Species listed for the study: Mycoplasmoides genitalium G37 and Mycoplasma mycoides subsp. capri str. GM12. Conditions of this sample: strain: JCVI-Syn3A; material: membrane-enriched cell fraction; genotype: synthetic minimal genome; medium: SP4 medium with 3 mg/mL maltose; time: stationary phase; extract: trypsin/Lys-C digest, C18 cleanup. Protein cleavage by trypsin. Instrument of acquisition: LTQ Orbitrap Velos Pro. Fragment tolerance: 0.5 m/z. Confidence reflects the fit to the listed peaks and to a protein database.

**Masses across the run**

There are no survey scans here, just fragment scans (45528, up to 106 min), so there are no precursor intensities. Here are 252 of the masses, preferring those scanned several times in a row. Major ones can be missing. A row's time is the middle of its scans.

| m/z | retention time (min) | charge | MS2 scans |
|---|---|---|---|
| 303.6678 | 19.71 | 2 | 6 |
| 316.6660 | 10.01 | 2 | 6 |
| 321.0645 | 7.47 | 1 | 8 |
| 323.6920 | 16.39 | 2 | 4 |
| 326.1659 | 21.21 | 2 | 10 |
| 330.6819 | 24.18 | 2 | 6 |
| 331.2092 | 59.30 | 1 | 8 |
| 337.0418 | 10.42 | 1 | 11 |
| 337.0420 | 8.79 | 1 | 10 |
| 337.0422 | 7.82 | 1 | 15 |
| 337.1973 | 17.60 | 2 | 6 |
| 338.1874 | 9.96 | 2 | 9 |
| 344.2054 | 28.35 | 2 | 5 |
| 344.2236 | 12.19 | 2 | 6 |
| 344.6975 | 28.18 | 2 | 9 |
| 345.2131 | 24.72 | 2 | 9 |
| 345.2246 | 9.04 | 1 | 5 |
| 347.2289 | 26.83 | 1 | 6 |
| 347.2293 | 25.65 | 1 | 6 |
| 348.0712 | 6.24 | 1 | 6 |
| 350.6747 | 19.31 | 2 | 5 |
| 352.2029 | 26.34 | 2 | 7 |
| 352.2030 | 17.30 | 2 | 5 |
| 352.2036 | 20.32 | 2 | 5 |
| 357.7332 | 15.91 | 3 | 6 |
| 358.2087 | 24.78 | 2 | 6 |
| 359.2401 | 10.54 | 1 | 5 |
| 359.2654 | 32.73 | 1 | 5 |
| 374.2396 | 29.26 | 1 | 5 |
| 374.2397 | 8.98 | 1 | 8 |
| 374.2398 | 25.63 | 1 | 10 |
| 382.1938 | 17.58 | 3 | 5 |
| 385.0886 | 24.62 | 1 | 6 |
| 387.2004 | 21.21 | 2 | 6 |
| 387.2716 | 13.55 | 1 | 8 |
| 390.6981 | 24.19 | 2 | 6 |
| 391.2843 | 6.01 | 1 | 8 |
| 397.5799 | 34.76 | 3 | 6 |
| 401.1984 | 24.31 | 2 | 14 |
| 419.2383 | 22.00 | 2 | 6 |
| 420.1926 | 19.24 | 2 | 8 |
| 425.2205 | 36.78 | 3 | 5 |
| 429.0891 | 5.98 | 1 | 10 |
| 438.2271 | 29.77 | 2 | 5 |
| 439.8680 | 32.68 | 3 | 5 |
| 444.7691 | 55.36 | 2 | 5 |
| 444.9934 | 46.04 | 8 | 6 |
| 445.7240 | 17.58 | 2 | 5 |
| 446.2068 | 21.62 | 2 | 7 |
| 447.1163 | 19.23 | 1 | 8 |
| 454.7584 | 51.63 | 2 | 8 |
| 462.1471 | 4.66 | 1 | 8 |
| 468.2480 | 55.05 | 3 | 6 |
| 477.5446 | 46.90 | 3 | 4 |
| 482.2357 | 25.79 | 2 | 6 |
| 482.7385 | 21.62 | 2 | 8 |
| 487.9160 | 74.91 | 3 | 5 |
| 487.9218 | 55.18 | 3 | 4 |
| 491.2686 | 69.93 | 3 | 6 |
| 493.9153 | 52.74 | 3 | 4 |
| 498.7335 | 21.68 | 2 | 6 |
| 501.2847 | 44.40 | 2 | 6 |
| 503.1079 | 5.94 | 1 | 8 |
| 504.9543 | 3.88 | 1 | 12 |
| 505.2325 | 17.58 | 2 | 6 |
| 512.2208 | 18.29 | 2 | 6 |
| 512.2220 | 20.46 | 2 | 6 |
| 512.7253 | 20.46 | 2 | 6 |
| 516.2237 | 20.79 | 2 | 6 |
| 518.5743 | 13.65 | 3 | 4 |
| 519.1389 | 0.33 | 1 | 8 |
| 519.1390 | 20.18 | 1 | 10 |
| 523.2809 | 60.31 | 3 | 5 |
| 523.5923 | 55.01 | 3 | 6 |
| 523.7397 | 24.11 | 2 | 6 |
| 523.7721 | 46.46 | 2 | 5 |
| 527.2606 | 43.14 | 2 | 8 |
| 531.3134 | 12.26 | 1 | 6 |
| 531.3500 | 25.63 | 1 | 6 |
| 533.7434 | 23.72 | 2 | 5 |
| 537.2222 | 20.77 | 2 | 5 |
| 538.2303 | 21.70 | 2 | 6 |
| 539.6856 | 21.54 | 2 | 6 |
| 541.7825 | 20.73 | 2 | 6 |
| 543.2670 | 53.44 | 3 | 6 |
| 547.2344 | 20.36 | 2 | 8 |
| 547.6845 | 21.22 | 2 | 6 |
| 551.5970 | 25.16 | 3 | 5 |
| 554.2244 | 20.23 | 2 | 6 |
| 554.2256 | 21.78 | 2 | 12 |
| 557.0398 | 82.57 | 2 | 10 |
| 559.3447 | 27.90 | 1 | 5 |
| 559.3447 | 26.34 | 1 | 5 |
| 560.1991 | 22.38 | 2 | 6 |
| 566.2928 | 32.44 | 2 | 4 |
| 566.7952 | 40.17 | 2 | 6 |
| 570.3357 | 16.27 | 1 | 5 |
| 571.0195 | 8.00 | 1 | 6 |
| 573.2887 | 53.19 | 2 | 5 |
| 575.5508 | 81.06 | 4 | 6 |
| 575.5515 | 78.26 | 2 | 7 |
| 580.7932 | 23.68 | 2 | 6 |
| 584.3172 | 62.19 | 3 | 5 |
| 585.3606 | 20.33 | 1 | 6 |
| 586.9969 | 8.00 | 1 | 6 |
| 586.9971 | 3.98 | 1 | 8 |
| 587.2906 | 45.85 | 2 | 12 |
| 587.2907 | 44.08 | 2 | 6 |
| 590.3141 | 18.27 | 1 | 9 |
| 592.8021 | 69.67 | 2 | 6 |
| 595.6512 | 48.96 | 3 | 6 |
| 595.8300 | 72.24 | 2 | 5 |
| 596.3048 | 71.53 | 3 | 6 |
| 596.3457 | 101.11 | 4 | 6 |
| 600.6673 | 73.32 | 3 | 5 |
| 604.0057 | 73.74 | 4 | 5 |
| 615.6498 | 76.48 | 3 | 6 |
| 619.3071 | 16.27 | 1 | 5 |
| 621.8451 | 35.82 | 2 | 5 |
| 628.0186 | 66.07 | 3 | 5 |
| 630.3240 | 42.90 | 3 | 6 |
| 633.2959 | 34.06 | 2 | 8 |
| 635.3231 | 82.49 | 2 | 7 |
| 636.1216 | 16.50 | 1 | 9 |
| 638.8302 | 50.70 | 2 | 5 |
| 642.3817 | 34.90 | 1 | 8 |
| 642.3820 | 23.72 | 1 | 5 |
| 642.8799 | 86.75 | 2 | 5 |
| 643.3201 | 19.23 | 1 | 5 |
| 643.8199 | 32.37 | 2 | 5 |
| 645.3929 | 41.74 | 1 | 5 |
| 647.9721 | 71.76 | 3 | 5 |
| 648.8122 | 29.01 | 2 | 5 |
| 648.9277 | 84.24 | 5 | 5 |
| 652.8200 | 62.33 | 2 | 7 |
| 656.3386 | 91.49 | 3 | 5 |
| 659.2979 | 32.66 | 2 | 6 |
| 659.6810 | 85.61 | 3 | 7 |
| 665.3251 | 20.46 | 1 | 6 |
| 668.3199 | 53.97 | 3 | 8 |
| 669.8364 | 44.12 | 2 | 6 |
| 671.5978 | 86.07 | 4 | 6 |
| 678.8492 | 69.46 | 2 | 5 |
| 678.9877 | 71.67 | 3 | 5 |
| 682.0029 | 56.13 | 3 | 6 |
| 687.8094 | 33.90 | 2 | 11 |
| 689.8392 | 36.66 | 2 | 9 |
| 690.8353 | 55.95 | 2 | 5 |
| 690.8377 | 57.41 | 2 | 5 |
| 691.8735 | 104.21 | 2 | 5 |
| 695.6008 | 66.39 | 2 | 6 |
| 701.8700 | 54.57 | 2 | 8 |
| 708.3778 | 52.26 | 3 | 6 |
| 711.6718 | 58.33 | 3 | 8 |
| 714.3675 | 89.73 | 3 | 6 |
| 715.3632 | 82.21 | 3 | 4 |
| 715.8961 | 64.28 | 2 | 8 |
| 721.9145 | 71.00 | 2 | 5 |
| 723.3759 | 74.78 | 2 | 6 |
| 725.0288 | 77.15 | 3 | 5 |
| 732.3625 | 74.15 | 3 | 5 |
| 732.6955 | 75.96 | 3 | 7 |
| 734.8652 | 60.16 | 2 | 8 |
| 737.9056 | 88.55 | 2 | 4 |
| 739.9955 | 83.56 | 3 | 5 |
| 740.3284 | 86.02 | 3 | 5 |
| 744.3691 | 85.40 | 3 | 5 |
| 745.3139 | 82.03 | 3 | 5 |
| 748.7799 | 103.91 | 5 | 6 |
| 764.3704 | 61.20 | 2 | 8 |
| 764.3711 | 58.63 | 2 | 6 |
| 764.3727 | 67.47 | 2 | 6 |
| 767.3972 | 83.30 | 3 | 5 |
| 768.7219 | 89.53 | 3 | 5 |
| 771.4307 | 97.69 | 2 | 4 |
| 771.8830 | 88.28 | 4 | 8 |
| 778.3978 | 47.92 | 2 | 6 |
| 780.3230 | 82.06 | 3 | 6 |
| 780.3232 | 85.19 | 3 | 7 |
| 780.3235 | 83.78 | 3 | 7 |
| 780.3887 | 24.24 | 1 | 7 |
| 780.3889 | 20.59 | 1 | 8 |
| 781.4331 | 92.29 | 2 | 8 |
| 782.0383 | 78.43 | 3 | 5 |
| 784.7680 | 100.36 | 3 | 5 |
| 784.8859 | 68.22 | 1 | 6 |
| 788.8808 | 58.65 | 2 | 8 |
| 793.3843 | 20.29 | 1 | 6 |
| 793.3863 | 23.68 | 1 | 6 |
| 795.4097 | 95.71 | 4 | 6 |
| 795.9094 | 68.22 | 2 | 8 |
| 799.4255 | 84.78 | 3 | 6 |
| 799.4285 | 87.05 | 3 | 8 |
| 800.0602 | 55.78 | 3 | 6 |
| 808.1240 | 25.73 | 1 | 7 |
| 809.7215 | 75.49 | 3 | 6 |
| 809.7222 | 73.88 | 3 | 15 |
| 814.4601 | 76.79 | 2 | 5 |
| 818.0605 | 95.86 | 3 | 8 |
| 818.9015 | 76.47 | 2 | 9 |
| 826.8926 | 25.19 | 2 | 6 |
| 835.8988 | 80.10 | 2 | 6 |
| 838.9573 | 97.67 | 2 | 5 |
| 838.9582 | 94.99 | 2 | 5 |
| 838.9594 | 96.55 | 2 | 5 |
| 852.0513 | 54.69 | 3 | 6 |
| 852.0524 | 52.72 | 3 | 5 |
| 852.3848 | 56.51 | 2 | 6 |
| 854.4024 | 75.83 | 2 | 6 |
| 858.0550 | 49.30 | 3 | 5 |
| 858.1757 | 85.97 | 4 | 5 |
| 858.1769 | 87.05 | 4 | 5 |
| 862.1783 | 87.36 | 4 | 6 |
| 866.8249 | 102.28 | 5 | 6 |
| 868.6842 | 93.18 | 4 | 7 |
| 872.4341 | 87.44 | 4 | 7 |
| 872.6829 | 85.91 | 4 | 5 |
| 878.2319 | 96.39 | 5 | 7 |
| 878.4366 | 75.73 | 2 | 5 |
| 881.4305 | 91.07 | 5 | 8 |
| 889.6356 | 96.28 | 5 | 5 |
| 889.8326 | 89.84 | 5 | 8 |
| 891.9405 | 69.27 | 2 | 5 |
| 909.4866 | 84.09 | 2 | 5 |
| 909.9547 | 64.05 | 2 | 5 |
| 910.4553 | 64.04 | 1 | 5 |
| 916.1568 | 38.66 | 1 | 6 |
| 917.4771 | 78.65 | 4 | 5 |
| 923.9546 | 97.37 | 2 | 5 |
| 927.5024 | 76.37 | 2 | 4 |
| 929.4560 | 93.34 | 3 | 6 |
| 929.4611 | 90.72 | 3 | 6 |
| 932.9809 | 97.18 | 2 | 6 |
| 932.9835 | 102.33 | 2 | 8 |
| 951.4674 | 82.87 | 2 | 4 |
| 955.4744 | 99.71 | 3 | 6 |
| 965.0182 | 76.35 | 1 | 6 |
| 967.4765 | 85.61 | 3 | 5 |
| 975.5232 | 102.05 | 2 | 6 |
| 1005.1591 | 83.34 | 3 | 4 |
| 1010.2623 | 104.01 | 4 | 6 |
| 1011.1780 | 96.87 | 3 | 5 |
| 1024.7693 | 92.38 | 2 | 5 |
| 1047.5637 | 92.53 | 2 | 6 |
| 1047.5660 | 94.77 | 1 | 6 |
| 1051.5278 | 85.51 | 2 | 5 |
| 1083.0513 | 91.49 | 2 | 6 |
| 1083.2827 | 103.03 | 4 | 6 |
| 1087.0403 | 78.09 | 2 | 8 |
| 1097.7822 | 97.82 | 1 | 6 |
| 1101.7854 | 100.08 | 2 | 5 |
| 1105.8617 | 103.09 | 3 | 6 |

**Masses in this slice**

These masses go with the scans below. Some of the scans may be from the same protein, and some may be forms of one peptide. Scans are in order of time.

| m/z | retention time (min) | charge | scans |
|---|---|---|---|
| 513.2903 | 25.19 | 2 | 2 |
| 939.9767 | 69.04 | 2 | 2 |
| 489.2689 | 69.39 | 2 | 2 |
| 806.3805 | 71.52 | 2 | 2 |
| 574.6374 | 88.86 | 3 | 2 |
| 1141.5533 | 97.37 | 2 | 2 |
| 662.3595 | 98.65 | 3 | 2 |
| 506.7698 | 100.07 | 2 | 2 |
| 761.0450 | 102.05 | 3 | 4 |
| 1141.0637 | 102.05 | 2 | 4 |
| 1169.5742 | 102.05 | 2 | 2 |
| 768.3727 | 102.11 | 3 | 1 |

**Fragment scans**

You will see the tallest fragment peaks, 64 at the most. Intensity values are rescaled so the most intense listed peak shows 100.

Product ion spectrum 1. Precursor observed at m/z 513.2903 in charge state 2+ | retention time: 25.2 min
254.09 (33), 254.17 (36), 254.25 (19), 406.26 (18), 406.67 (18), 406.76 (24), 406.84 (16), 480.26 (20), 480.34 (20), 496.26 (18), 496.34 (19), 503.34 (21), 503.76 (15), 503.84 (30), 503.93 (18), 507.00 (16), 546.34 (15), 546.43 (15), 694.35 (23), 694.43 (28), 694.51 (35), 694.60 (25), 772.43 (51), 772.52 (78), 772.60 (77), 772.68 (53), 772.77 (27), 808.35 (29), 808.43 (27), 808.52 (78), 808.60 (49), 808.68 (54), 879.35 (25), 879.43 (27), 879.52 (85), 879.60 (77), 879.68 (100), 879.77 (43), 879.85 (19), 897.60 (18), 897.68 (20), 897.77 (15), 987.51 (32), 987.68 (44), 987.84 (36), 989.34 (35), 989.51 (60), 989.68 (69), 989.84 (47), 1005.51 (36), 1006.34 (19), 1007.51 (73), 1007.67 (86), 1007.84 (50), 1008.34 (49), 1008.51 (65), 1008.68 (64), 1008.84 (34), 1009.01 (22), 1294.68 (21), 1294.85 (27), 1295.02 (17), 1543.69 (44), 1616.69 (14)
Putative peptide: PRPETLNAK
Confidence in the match: likely
Lower-ranked matches: none
From: FAD dependent oxidoreductase domain-containing protein (TS59_0293, A0AAE2EJ94, Mycoplasma mycoides), if the peptide is right
Ions assigned: {"254.17": "b2", "480.26": "b4", "546.34": "y5", "694.51": "b6", "772.52": "y7", "808.52": "b7", "879.68": "b8"}

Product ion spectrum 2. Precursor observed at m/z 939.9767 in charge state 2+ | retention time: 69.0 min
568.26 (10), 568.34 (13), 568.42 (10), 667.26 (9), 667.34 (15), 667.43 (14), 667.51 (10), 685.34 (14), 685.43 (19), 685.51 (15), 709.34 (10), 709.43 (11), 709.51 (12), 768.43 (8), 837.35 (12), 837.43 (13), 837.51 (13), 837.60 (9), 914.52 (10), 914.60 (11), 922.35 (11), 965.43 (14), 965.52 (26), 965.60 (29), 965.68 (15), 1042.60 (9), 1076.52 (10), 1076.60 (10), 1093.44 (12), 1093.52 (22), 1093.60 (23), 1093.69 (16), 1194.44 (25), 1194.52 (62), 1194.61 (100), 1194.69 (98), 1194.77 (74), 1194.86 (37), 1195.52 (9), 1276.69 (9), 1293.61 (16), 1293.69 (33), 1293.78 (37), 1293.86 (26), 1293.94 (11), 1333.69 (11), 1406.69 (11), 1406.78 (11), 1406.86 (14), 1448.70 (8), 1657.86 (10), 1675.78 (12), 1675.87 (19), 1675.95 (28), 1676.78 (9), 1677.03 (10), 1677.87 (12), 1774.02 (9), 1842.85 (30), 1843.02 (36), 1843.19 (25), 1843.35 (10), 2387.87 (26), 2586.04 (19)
Putative peptide: EETLLVTQQQYDNIGK
Confidence in the match: confident
Lower-ranked matches: none
From: FAD dependent oxidoreductase domain-containing protein (TS59_0293, A0AAE2EJ94, Mycoplasma mycoides)
Ions assigned: {"568.34": "b5-H2O", "667.34": "b6-H2O", "685.43": "b6", "709.51": "y6", "768.43": "b7-H2O", "837.51": "y7", "914.60": "b8", "965.60": "y8", "1042.60": "b9", "1076.52": "y9-NH3", "1093.60": "y9", "1194.61": "y10", "1276.69": "y11-NH3", "1293.78": "y11", "1333.69": "b11", "1406.86": "y12", "1448.70": "b12", "1657.86": "b14-H2O", "1675.95": "b14", "1676.78": "b14 isotope"}

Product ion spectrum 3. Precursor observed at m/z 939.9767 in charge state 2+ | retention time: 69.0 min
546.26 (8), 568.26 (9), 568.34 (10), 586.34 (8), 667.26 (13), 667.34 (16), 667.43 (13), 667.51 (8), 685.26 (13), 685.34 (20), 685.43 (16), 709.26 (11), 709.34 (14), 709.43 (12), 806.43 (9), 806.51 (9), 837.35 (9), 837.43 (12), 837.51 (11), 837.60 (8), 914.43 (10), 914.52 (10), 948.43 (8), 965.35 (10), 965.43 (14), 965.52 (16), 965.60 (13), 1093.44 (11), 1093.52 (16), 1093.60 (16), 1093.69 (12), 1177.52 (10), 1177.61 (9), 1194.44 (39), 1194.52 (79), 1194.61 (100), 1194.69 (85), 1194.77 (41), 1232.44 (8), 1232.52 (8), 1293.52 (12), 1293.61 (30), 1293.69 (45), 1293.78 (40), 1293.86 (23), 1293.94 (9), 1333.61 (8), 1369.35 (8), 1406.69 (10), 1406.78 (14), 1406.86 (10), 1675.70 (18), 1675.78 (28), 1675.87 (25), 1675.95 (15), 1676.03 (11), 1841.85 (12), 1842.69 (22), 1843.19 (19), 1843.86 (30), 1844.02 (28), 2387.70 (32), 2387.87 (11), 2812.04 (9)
The same precursor as scan 2 and at about the same time. Recurring here: that scan's b14, y6, y7, y8, y9, y10, y11 and y12.
Putative peptide: EETLLVTQQQYDNIGK
Confidence in the match: confident
Lower-ranked matches: none
From: FAD dependent oxidoreductase domain-containing protein (TS59_0293, A0AAE2EJ94, Mycoplasma mycoides)
Ions assigned: {"546.26": "y5", "568.34": "b5-H2O", "586.34": "b5", "667.34": "b6-H2O", "685.34": "b6", "709.34": "y6", "837.43": "y7", "914.43": "b8", "948.43": "y8-NH3", "965.52": "y8", "1093.60": "y9", "1177.52": "y10-NH3", "1194.61": "y10", "1293.69": "y11", "1333.61": "b11", "1406.78": "y12", "1675.78": "b14"}

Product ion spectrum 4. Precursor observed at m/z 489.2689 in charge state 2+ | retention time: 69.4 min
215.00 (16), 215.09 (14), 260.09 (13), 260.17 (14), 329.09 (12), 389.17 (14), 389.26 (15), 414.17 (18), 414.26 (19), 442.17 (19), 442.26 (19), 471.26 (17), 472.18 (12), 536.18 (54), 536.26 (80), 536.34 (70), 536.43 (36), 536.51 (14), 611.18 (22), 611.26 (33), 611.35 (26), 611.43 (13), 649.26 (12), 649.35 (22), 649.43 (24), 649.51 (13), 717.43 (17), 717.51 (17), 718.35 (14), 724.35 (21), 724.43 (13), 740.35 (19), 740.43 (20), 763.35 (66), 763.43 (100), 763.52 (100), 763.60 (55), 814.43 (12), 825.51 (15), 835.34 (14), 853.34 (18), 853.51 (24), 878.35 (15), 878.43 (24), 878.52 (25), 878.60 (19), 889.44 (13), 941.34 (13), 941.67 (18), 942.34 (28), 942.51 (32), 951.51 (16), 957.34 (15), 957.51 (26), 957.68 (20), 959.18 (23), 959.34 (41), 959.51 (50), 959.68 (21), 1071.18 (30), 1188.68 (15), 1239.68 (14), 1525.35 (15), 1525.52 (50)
Putative peptide: VDNIFEIK
Confidence in the match: probable
Lower-ranked matches: none
From: FAD dependent oxidoreductase domain-containing protein (TS59_0293, A0AAE2EJ94, Mycoplasma mycoides)
Ions assigned: {"215.00": "b2", "260.17": "y2", "329.09": "b3", "389.26": "y3", "414.26": "a4", "442.26": "b4", "536.26": "y4", "649.43": "y5", "763.52": "y6", "814.43": "b7-NH3", "878.52": "y7"}

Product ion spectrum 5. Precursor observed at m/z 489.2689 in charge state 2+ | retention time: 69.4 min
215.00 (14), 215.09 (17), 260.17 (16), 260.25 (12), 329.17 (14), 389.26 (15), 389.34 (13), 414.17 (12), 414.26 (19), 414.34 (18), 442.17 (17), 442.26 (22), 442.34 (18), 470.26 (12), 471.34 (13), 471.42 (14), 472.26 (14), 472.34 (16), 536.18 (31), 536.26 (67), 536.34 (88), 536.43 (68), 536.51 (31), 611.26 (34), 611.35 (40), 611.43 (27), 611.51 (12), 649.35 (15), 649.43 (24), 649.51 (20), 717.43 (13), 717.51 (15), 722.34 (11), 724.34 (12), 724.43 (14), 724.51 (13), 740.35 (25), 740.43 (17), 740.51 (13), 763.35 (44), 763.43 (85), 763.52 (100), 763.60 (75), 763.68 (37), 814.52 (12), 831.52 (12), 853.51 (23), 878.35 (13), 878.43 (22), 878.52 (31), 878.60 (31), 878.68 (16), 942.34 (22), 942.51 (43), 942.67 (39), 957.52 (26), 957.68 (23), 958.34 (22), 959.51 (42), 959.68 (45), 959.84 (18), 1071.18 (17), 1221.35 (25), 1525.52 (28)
Same precursor as scan 4 and at about the same time. Shared peaks include that scan's b3, b4, y2, y3, y4, y5, y6 and y7.
Putative peptide: VDNIFEIK
Confidence in the match: probable
Lower-ranked matches: none
From: FAD dependent oxidoreductase domain-containing protein (TS59_0293, A0AAE2EJ94, Mycoplasma mycoides)
Ions assigned: {"215.09": "b2", "260.17": "y2", "329.17": "b3", "389.26": "y3", "414.26": "a4", "442.26": "b4", "536.34": "y4", "649.43": "y5", "763.52": "y6", "814.52": "b7-NH3", "831.52": "b7", "878.52": "y7"}

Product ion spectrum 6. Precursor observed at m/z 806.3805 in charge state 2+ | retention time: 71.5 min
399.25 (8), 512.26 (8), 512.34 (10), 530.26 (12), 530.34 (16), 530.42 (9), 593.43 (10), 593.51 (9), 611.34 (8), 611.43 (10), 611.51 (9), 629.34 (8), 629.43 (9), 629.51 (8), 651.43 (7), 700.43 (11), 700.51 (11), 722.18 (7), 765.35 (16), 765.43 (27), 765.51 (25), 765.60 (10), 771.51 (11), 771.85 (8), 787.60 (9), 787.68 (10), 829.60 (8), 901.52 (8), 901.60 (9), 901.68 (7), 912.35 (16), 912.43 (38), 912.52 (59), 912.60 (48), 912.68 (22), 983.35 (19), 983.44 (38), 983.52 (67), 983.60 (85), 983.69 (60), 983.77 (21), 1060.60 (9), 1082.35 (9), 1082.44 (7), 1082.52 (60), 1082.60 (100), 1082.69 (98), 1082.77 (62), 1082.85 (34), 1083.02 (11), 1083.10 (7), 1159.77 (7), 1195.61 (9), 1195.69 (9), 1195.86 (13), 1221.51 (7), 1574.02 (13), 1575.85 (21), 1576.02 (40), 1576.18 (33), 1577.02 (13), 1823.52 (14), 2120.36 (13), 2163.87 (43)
Putative peptide: IDSTIVAFNDEEMK
Confidence in the match: probable
Lower-ranked matches: none
From: FAD dependent oxidoreductase domain-containing protein (TS59_0293, A0AAE2EJ94, Mycoplasma mycoides)
Ions assigned: {"399.25": "b4-H2O", "512.34": "b5-H2O", "530.34": "b5", "611.43": "b6-H2O", "629.43": "b6", "651.43": "y5", "700.51": "b7", "765.43": "y6", "829.60": "b8-H2O", "912.52": "y7", "983.60": "y8", "1082.60": "y9", "1195.86": "y10"}

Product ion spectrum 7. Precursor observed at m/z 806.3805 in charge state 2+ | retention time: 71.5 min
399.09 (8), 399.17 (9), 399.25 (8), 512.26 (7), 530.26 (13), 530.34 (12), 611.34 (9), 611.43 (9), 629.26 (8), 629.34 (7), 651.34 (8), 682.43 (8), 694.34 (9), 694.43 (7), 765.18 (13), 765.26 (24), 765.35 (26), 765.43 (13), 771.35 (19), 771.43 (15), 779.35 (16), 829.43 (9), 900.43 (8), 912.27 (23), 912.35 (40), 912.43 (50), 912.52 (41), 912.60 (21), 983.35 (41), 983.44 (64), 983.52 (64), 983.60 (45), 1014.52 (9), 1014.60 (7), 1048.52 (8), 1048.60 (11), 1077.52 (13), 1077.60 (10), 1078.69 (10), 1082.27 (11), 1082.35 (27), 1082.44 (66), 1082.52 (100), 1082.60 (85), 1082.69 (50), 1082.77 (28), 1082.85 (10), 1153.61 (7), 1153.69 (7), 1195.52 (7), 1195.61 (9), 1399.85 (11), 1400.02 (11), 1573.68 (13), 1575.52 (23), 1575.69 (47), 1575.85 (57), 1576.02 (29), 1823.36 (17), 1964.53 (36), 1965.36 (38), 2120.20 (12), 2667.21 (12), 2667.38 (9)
The same precursor as scan 6 and at about the same time. The peaks in common include that scan's b5, b6, y5, y6, y7, y8, y9 and y10.
Putative peptide: IDSTIVAFNDEEMK
Confidence in the match: probable
Lower-ranked matches: none
From: FAD dependent oxidoreductase domain-containing protein (TS59_0293, A0AAE2EJ94, Mycoplasma mycoides)
Ions assigned: {"399.17": "b4-H2O", "512.26": "b5-H2O", "530.26": "b5", "611.43": "b6-H2O", "629.26": "b6", "651.34": "y5", "682.43": "b7-H2O", "765.35": "y6", "829.43": "b8-H2O", "912.43": "y7", "983.52": "y8", "1048.60": "a10", "1082.52": "y9", "1195.61": "y10"}

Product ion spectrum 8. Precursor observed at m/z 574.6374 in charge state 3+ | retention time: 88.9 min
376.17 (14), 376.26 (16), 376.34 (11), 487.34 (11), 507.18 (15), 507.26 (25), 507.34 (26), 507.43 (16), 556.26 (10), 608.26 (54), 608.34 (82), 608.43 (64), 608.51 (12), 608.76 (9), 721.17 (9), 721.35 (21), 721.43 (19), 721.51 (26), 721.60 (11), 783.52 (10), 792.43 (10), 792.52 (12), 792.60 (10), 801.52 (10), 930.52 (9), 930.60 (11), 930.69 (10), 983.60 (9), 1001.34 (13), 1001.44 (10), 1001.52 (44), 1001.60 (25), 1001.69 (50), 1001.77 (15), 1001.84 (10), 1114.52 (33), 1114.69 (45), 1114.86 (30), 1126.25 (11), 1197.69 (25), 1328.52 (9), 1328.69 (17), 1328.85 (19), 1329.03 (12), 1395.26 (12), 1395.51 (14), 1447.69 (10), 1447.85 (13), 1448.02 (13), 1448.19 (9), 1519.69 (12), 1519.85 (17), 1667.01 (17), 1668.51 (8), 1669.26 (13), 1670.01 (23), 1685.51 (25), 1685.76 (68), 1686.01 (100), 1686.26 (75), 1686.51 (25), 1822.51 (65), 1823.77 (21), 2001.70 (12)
Putative peptide: IGTLSETVEAITMTQK
Confidence in the match: probable
Lower-ranked matches: none
From: Enolase (eno, Q6MTZ2, Mycoplasma mycoides)
Ions assigned: {"376.26": "y3", "507.34": "y4", "608.34": "y5", "608.76": "b12++", "721.51": "y6", "783.52": "b8-H2O", "792.52": "y7", "801.52": "b8", "930.60": "b9", "983.60": "b10-H2O", "1001.69": "b10", "1114.69": "b11", "1197.69": "b12-H2O", "1328.69": "b13-H2O", "1447.85": "b14"}

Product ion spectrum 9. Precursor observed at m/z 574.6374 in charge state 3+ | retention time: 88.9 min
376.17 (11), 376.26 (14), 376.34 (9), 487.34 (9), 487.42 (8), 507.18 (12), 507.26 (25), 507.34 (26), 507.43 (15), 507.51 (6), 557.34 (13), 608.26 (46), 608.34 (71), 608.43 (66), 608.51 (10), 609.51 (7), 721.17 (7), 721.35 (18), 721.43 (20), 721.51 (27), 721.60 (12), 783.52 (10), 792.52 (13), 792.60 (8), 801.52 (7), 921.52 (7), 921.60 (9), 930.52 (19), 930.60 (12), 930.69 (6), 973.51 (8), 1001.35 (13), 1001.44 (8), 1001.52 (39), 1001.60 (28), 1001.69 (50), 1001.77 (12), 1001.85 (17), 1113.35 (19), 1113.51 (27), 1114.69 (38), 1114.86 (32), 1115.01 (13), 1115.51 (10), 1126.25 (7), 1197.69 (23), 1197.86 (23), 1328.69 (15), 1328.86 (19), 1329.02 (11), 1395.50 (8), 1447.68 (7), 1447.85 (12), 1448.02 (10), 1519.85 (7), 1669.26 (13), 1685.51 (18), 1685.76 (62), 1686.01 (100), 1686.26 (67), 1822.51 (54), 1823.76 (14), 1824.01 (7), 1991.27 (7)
Same precursor as scan 8 and at about the same time. Shared peaks include that scan's b10, b11, b14, y3, y4, y5, y6 and y7.
Putative peptide: IGTLSETVEAITMTQK
Confidence in the match: probable
Lower-ranked matches: none
From: Enolase (eno, Q6MTZ2, Mycoplasma mycoides)
Ions assigned: {"376.26": "y3", "507.34": "y4", "608.34": "y5", "721.51": "y6", "783.52": "b8-H2O", "792.52": "y7", "801.52": "b8", "921.60": "y8", "930.52": "b9", "1001.69": "b10", "1114.69": "b11", "1197.69": "b12-H2O", "1328.69": "b13-H2O", "1447.85": "b14"}

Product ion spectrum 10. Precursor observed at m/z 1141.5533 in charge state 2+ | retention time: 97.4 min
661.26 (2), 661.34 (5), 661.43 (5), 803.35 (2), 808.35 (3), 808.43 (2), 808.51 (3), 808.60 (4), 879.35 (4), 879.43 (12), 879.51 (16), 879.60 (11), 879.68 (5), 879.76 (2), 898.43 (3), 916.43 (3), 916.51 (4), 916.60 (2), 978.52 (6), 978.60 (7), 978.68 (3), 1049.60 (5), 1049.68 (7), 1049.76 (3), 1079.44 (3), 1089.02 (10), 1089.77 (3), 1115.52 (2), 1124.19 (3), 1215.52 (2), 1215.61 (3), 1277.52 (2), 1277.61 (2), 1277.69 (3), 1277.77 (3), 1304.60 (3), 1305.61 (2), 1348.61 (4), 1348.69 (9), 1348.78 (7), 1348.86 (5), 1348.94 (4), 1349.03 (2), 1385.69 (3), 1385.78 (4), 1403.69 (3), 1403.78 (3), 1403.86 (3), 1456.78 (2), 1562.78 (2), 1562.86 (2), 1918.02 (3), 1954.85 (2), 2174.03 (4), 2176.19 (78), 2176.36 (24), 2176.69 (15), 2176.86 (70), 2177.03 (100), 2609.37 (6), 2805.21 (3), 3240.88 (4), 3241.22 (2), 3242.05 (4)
Putative peptide: SGETEDTTIADLAVAFNTGQ(deam)IK
Confidence in the match: possible
Lower-ranked matches: SGETEDTTIADLAVAFN(deam)TGQIK (possible)
From: Enolase (eno, Q6MTZ2, Mycoplasma mycoides), if the peptide is right
Ions assigned, assuming the first: {"661.34": "y6", "803.35": "b8-H2O", "808.60": "y7", "879.51": "y8", "916.51": "b9-H2O", "978.60": "y9", "1049.68": "y10", "1089.02": "y21-H2O++", "1215.61": "b12-H2O", "1277.77": "y12", "1304.60": "b13", "1305.61": "b13 isotope", "1348.69": "y13", "1385.78": "b14-H2O", "1403.86": "b14", "1456.78": "b15-H2O", "1562.78": "y15"}

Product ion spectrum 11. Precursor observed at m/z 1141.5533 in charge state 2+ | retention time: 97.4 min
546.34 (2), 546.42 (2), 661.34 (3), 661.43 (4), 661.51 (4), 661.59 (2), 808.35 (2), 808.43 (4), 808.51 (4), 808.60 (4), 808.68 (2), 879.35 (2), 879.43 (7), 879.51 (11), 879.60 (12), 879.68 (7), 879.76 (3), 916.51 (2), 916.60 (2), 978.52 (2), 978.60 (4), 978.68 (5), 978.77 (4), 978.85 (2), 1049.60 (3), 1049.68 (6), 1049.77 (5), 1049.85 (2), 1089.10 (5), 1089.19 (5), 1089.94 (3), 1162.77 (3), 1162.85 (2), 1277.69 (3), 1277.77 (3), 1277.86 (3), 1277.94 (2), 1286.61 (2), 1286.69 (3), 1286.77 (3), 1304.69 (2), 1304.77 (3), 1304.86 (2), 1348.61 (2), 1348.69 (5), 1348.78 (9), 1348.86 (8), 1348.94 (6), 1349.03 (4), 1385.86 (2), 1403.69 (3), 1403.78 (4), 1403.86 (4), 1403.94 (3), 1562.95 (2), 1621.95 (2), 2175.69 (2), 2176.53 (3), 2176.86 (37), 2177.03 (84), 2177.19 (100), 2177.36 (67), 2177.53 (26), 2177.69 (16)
Putative peptide: SGETEDTTIADLAVAFN(deam)TGQIK
Confidence in the match: likely
Lower-ranked matches: SGETEDTTIADLAVAFNTGQ(deam)IK (unlikely)
From: Enolase (eno, Q6MTZ2, Mycoplasma mycoides)
Ions assigned, assuming the first: {"546.42": "y5", "661.43": "y6", "808.51": "y7", "879.60": "y8", "916.60": "b9-H2O", "978.68": "y9", "1049.68": "y10", "1162.77": "y11", "1277.77": "y12", "1286.69": "b13-H2O", "1304.77": "b13", "1348.78": "y13", "1385.86": "b14-H2O", "1403.86": "b14", "1562.95": "y15", "1621.95": "b16", "2177.19": "y21-H2O"}

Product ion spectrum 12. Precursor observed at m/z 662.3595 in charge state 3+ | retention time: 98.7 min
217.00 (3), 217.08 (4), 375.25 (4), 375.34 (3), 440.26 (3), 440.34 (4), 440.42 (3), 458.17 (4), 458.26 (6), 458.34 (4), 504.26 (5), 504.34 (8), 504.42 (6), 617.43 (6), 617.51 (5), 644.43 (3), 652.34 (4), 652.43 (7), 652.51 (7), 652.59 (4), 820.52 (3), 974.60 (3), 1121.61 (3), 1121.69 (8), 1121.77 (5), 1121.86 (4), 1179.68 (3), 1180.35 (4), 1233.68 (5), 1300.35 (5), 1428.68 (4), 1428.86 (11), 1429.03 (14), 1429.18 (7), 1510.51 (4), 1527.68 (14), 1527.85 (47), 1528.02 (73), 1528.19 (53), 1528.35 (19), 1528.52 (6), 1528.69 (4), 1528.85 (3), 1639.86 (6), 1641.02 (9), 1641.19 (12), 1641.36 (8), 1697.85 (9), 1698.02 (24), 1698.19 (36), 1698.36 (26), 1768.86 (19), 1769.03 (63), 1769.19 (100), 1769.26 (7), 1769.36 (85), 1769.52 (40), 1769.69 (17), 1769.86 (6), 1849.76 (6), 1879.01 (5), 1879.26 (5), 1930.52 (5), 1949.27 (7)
Putative peptide: not identified

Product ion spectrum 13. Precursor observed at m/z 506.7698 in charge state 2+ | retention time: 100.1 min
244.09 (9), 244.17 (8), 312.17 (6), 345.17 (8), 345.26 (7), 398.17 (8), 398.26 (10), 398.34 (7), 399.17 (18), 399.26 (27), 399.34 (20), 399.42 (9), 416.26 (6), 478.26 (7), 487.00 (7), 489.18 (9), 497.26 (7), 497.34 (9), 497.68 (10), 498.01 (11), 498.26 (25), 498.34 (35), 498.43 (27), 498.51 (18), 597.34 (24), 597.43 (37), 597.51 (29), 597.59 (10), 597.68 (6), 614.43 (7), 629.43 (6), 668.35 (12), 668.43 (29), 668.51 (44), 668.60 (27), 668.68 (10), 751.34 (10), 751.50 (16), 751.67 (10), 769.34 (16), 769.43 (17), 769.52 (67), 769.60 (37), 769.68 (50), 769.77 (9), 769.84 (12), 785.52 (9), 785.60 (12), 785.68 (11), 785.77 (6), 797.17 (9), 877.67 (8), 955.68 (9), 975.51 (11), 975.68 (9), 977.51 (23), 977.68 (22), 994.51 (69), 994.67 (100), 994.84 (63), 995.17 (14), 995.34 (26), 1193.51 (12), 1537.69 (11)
Putative peptide: GWTAVVSHR
Confidence in the match: probable
Lower-ranked matches: none
From: Enolase (eno, Q6MTZ2, Mycoplasma mycoides)
Ions assigned: {"244.09": "b2", "312.17": "y2", "345.17": "b3", "398.26": "b4-H2O", "399.26": "y3", "416.26": "b4", "478.26": "y8++", "497.34": "b5-H2O", "498.01": "prec-H2O++", "498.34": "y4", "597.43": "y5", "614.43": "b6", "668.51": "y6", "751.50": "y7-H2O", "769.52": "y7", "955.68": "y8"}

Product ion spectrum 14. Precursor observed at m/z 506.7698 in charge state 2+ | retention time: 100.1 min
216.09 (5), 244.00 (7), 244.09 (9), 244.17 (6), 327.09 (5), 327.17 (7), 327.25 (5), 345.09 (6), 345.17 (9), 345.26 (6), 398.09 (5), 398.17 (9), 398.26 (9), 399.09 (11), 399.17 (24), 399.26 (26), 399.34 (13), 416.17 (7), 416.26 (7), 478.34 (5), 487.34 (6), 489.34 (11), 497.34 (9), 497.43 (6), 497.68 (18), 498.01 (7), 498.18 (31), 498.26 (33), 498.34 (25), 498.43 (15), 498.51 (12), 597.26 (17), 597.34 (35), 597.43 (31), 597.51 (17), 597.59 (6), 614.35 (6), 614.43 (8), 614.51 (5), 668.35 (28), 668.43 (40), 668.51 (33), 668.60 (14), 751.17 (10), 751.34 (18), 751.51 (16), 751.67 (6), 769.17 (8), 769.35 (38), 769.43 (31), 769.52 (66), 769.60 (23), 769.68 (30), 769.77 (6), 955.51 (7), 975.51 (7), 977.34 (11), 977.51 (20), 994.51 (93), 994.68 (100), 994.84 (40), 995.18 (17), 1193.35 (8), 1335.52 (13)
Same precursor as scan 13 and at about the same time. The peaks in common include scan 13's b6, y3, y4, y5, y6, y7, y8 and y8++.
Putative peptide: GWTAVVSHR
Confidence in the match: confident
Lower-ranked matches: none
From: Enolase (eno, Q6MTZ2, Mycoplasma mycoides)
Ions assigned: {"216.09": "a2", "244.09": "b2", "327.17": "b3-H2O", "345.17": "b3", "398.17": "b4-H2O", "399.26": "y3", "416.26": "b4", "478.34": "y8++", "487.34": "a5", "497.34": "b5-H2O", "497.68": "prec-H2O++", "498.34": "y4", "597.34": "y5", "614.43": "b6", "668.43": "y6", "751.51": "y7-H2O", "769.52": "y7", "955.51": "y8"}

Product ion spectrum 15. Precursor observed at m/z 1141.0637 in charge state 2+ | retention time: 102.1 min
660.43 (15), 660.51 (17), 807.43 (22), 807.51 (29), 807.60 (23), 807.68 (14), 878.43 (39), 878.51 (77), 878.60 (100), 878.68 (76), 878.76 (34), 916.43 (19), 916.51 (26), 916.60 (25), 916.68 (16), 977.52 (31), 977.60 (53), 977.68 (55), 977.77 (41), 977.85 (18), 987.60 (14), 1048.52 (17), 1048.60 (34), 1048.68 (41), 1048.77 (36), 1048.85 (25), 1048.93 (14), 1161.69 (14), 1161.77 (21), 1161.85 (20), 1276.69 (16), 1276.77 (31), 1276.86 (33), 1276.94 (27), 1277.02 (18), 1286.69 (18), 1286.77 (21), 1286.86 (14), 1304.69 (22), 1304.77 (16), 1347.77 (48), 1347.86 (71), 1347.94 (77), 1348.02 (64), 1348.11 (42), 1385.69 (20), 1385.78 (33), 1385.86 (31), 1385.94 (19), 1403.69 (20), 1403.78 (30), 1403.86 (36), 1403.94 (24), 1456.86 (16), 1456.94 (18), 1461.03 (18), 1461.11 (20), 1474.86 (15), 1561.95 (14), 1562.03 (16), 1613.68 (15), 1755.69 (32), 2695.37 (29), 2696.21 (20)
Putative peptide: SGETEDTTIADLAVAFNTGQIK
Confidence in the match: probable
Lower-ranked matches: none
From: Enolase (eno, Q6MTZ2, Mycoplasma mycoides)
Ions assigned: {"660.51": "y6", "807.51": "y7", "878.60": "y8", "916.51": "b9-H2O", "977.68": "y9", "987.60": "b10-H2O", "1048.68": "y10", "1161.77": "y11", "1276.86": "y12", "1286.77": "b13-H2O", "1304.69": "b13", "1347.94": "y13", "1385.78": "b14-H2O", "1403.86": "b14", "1456.94": "b15-H2O", "1461.11": "y14", "1474.86": "b15", "1562.03": "y15"}

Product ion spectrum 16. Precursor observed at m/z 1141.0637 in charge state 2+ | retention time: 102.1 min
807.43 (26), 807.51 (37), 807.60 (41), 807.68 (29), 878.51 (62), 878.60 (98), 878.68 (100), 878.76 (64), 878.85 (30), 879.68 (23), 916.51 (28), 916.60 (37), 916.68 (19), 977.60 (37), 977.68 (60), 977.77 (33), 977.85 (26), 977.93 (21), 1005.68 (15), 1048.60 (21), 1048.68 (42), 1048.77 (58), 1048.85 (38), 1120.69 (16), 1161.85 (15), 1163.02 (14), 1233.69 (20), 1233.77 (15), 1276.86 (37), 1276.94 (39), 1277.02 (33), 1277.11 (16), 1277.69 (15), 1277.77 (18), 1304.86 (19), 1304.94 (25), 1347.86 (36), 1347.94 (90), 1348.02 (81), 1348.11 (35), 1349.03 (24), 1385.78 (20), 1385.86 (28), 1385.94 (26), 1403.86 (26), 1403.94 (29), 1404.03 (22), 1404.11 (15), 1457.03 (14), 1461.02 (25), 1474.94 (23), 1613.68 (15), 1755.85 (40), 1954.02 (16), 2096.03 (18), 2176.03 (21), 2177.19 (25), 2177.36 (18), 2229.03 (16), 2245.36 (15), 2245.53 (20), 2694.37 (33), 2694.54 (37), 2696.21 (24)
Same precursor as scan 15 and at about the same time. Shared peaks include scan 15's y7, y8, y9, y10, y11, y12, y13 and y14.
Putative peptide: SGETEDTTIADLAVAFNTGQIK
Confidence in the match: probable
Lower-ranked matches: none
From: Enolase (eno, Q6MTZ2, Mycoplasma mycoides)
Ions assigned: {"807.60": "y7", "878.68": "y8", "916.60": "b9-H2O", "977.68": "y9", "1005.68": "b10", "1048.77": "y10", "1120.69": "b11", "1161.85": "y11", "1233.69": "b12", "1276.94": "y12", "1304.94": "b13", "1347.94": "y13", "1385.86": "b14-H2O", "1403.94": "b14", "1457.03": "b15-H2O", "1461.02": "y14", "1474.94": "b15", "2177.36": "y21-NH3"}

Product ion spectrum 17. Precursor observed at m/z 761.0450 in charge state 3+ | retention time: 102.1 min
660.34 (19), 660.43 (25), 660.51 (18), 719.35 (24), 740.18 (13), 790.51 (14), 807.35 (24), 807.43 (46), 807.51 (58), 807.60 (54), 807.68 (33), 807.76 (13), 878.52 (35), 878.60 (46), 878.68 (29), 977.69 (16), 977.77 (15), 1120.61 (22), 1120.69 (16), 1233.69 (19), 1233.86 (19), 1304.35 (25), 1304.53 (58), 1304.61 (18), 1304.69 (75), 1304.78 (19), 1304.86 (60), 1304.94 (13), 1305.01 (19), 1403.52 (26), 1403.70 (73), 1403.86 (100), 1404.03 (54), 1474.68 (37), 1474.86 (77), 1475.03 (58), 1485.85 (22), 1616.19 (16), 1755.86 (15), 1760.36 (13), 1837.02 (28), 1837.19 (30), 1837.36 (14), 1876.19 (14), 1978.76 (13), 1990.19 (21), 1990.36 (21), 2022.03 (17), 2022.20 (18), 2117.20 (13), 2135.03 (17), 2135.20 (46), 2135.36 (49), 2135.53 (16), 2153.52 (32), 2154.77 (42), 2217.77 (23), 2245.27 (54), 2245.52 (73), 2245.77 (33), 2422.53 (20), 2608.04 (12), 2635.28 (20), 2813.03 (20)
Same neutral mass as scan 15, at another charge and at about the same time. Recurring here: scan 15's b13, b14, b15, y6, y7, y8 and y9.
Putative peptide: SGETEDTTIADLAVAFNTGQIK
Confidence in the match: probable
Lower-ranked matches: none
From: Enolase (eno, Q6MTZ2, Mycoplasma mycoides)
Ions assigned: {"660.43": "y6", "790.51": "y7-NH3", "807.51": "y7", "878.60": "y8", "977.69": "y9", "1120.61": "b11", "1233.86": "b12", "1304.69": "b13", "1403.86": "b14", "1474.86": "b15", "1837.19": "b18", "1990.19": "y19-H2O", "2022.20": "b20", "2117.20": "b21-H2O", "2135.36": "b21"}

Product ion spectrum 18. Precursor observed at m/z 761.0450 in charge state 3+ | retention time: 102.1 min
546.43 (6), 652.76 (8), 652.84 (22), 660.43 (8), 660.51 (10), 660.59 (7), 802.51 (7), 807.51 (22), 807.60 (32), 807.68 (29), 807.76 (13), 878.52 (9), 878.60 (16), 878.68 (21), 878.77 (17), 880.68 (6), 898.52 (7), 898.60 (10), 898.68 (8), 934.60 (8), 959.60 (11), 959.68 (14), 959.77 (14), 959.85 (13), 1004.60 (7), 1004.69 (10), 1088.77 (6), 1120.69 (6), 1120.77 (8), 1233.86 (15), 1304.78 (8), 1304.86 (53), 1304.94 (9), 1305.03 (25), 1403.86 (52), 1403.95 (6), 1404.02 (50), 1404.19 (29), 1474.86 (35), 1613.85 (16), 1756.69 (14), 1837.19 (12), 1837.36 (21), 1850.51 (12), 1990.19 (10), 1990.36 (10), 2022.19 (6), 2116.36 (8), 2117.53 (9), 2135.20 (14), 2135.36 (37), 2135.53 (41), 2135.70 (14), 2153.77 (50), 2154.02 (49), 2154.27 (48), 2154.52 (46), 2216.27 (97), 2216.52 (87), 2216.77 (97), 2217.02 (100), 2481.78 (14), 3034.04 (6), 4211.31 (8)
Same precursor as scan 17 and at about the same time. Shared peaks include that scan's b14, b15, b18, b20, b21, y6, y7 and y8.
Putative peptide: SGETEDTTIADLAVAFNTGQIK
Confidence in the match: probable
Lower-ranked matches: none
From: Enolase (eno, Q6MTZ2, Mycoplasma mycoides)
Ions assigned: {"546.43": "y5", "652.84": "b13++", "660.51": "y6", "802.51": "b16-H2O++", "807.60": "y7", "878.68": "y8", "880.68": "y17-H2O++", "934.60": "b9", "959.77": "y9-H2O", "1004.69": "y19++", "1088.77": "y21-H2O++", "1120.77": "b11", "1233.86": "b12", "1304.86": "b13", "1403.86": "b14", "1474.86": "b15", "1837.19": "b18", "1990.36": "y19-H2O", "2022.19": "b20", "2135.36": "b21"}

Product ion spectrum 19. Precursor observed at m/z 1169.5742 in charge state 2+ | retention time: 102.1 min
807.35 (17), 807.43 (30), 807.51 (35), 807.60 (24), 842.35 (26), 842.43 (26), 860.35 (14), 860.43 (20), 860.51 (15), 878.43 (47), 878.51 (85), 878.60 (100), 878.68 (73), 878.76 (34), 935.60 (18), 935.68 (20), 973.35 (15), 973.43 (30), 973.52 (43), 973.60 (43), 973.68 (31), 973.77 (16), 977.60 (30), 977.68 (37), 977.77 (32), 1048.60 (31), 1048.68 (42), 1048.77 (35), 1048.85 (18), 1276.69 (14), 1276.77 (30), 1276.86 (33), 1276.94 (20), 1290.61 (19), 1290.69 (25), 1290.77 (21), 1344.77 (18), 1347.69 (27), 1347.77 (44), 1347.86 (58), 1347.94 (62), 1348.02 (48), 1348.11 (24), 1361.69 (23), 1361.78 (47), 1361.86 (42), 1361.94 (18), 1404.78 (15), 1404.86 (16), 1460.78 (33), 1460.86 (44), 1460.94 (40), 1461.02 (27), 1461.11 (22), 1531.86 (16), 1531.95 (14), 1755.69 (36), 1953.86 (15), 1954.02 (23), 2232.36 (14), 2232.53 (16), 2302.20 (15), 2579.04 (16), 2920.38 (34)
Putative peptide: (cam)-SGETEDTTIADLAVAFNTGQIK
Confidence in the match: unlikely
Lower-ranked matches: none
From: Enolase (eno, Q6MTZ2, Mycoplasma mycoides), if the peptide is right
Ions assigned: {"807.51": "y7", "860.43": "b8-H2O", "878.43": "b8", "878.68": "y8", "973.60": "b9-H2O", "977.68": "y9", "1048.68": "y10", "1276.86": "y12", "1290.69": "b12", "1347.94": "y13", "1361.78": "b13", "1460.94": "y14", "1531.86": "b15"}

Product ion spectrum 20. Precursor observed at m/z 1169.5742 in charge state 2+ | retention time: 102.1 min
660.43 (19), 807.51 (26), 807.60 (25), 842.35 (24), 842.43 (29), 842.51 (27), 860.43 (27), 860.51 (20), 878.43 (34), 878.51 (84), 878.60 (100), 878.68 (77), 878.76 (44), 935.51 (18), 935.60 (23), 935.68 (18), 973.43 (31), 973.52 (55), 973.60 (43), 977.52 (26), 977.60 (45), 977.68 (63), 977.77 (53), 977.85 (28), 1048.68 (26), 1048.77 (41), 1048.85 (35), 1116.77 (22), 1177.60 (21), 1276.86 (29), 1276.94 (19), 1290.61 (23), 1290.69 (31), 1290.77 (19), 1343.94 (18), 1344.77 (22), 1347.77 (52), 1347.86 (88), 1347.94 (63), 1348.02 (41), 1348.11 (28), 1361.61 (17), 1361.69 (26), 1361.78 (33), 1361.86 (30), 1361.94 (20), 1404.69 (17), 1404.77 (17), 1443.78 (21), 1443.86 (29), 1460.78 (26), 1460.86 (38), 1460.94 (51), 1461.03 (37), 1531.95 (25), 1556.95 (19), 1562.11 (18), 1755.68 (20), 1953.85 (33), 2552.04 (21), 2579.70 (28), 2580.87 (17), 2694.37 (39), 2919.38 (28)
Putative peptide: (cam)-SGETEDTTIADLAVAFNTGQIK
Confidence in the match: unlikely
Lower-ranked matches: none
From: Enolase (eno, Q6MTZ2, Mycoplasma mycoides), if the peptide is right
Ions assigned: {"660.43": "y6", "807.51": "y7", "860.43": "b8-H2O", "878.43": "b8", "878.68": "y8", "973.52": "b9-H2O", "977.68": "y9", "1048.77": "y10", "1177.60": "b11", "1276.86": "y12", "1290.69": "b12", "1343.94": "b13-H2O", "1347.86": "y13", "1361.78": "b13", "1443.86": "y14-NH3 or b14-NH3", "1460.78": "b14", "1460.94": "y14", "1531.95": "b15", "1562.11": "y15"}

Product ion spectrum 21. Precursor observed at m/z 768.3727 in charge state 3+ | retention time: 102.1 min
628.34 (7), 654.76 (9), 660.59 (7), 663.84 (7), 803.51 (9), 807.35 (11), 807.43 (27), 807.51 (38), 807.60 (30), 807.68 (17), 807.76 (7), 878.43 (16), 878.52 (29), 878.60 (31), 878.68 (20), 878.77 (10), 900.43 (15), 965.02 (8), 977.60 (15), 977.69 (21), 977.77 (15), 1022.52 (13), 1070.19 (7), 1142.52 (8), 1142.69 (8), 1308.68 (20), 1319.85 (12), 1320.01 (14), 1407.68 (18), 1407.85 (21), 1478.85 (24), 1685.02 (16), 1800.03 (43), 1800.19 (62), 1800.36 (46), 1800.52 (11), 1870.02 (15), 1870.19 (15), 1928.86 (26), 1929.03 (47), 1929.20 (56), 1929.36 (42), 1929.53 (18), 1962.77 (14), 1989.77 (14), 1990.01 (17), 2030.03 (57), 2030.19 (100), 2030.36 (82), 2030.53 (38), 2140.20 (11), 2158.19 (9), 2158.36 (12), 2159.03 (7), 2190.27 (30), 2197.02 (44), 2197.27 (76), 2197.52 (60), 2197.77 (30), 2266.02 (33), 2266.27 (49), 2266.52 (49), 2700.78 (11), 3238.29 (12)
Putative peptide: SGETEDTTIADLAVAFNTGQIK, carrying a sodium ion in place of a proton (+21.982 Da) at an undetermined site
Confidence in the match: possible
Lower-ranked matches: none
From: Enolase (eno, Q6MTZ2, Mycoplasma mycoides), if the peptide is right
Ions assigned: {"628.34": "b12++", "654.76": "b13-H2O++", "660.59": "y6", "663.84": "b13++", "803.51": "b8-H2O", "807.51": "y7", "878.60": "y8", "900.43": "y17++", "965.02": "y18++", "977.69": "y9", "1022.52": "b20++", "1070.19": "b21-H2O++", "1142.69": "b11", "1308.68": "b13-H2O", "1407.85": "b14-H2O", "1478.85": "b15-H2O", "1685.02": "y16", "1800.19": "y17", "1929.20": "y18", "2030.19": "y19"}

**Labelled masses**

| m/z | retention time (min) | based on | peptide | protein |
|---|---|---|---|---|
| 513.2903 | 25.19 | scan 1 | PRPETLNAK (uncertain) | FAD dependent oxidoreductase domain-containing protein (A0AAE2EJ94), if the peptide is right |
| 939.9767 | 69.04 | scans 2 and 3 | EETLLVTQQQYDNIGK | FAD dependent oxidoreductase domain-containing protein (A0AAE2EJ94) |
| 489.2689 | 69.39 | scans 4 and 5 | VDNIFEIK | FAD dependent oxidoreductase domain-containing protein (A0AAE2EJ94) |
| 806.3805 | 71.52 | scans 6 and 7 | IDSTIVAFNDEEMK | FAD dependent oxidoreductase domain-containing protein (A0AAE2EJ94) |
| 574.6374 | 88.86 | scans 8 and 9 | IGTLSETVEAITMTQK | eno |
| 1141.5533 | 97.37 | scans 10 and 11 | SGETEDTTIADLAVAFN(deam)TGQIK (site uncertain) | eno |
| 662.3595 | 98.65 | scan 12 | no label | - |
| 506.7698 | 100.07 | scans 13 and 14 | GWTAVVSHR | eno |
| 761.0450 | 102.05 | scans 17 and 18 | SGETEDTTIADLAVAFNTGQIK | eno |
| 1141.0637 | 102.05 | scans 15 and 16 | SGETEDTTIADLAVAFNTGQIK | eno |
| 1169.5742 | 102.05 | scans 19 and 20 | (cam)-SGETEDTTIADLAVAFNTGQIK (only a guess) | eno, if the peptide is right |
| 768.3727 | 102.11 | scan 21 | SGETEDTTIADLAVAFNTGQIK with a sodium ion in place of a proton (+21.982 Da) (unlocalised) (only a guess) | eno, if the peptide is right |

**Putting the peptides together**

- Scans 2, 3, 4, 5, 6 and 7: 3 peptides of FAD dependent oxidoreductase domain-containing protein (TS59_0293, A0AAE2EJ94, Mycoplasma mycoides). These scans cover residues 89-102, 184-191 and 281-296 of its 387 residues. Scan 1 may belong here too.
- Scans 8, 9, 11, 13, 14, 15, 16, 17 and 18: 3 peptides of Enolase (eno, Q6MTZ2, Mycoplasma mycoides). These scans cover residues 364-379 and 381-411 of its 451 residues. Scans 10, 19, 20 and 21 may belong here too.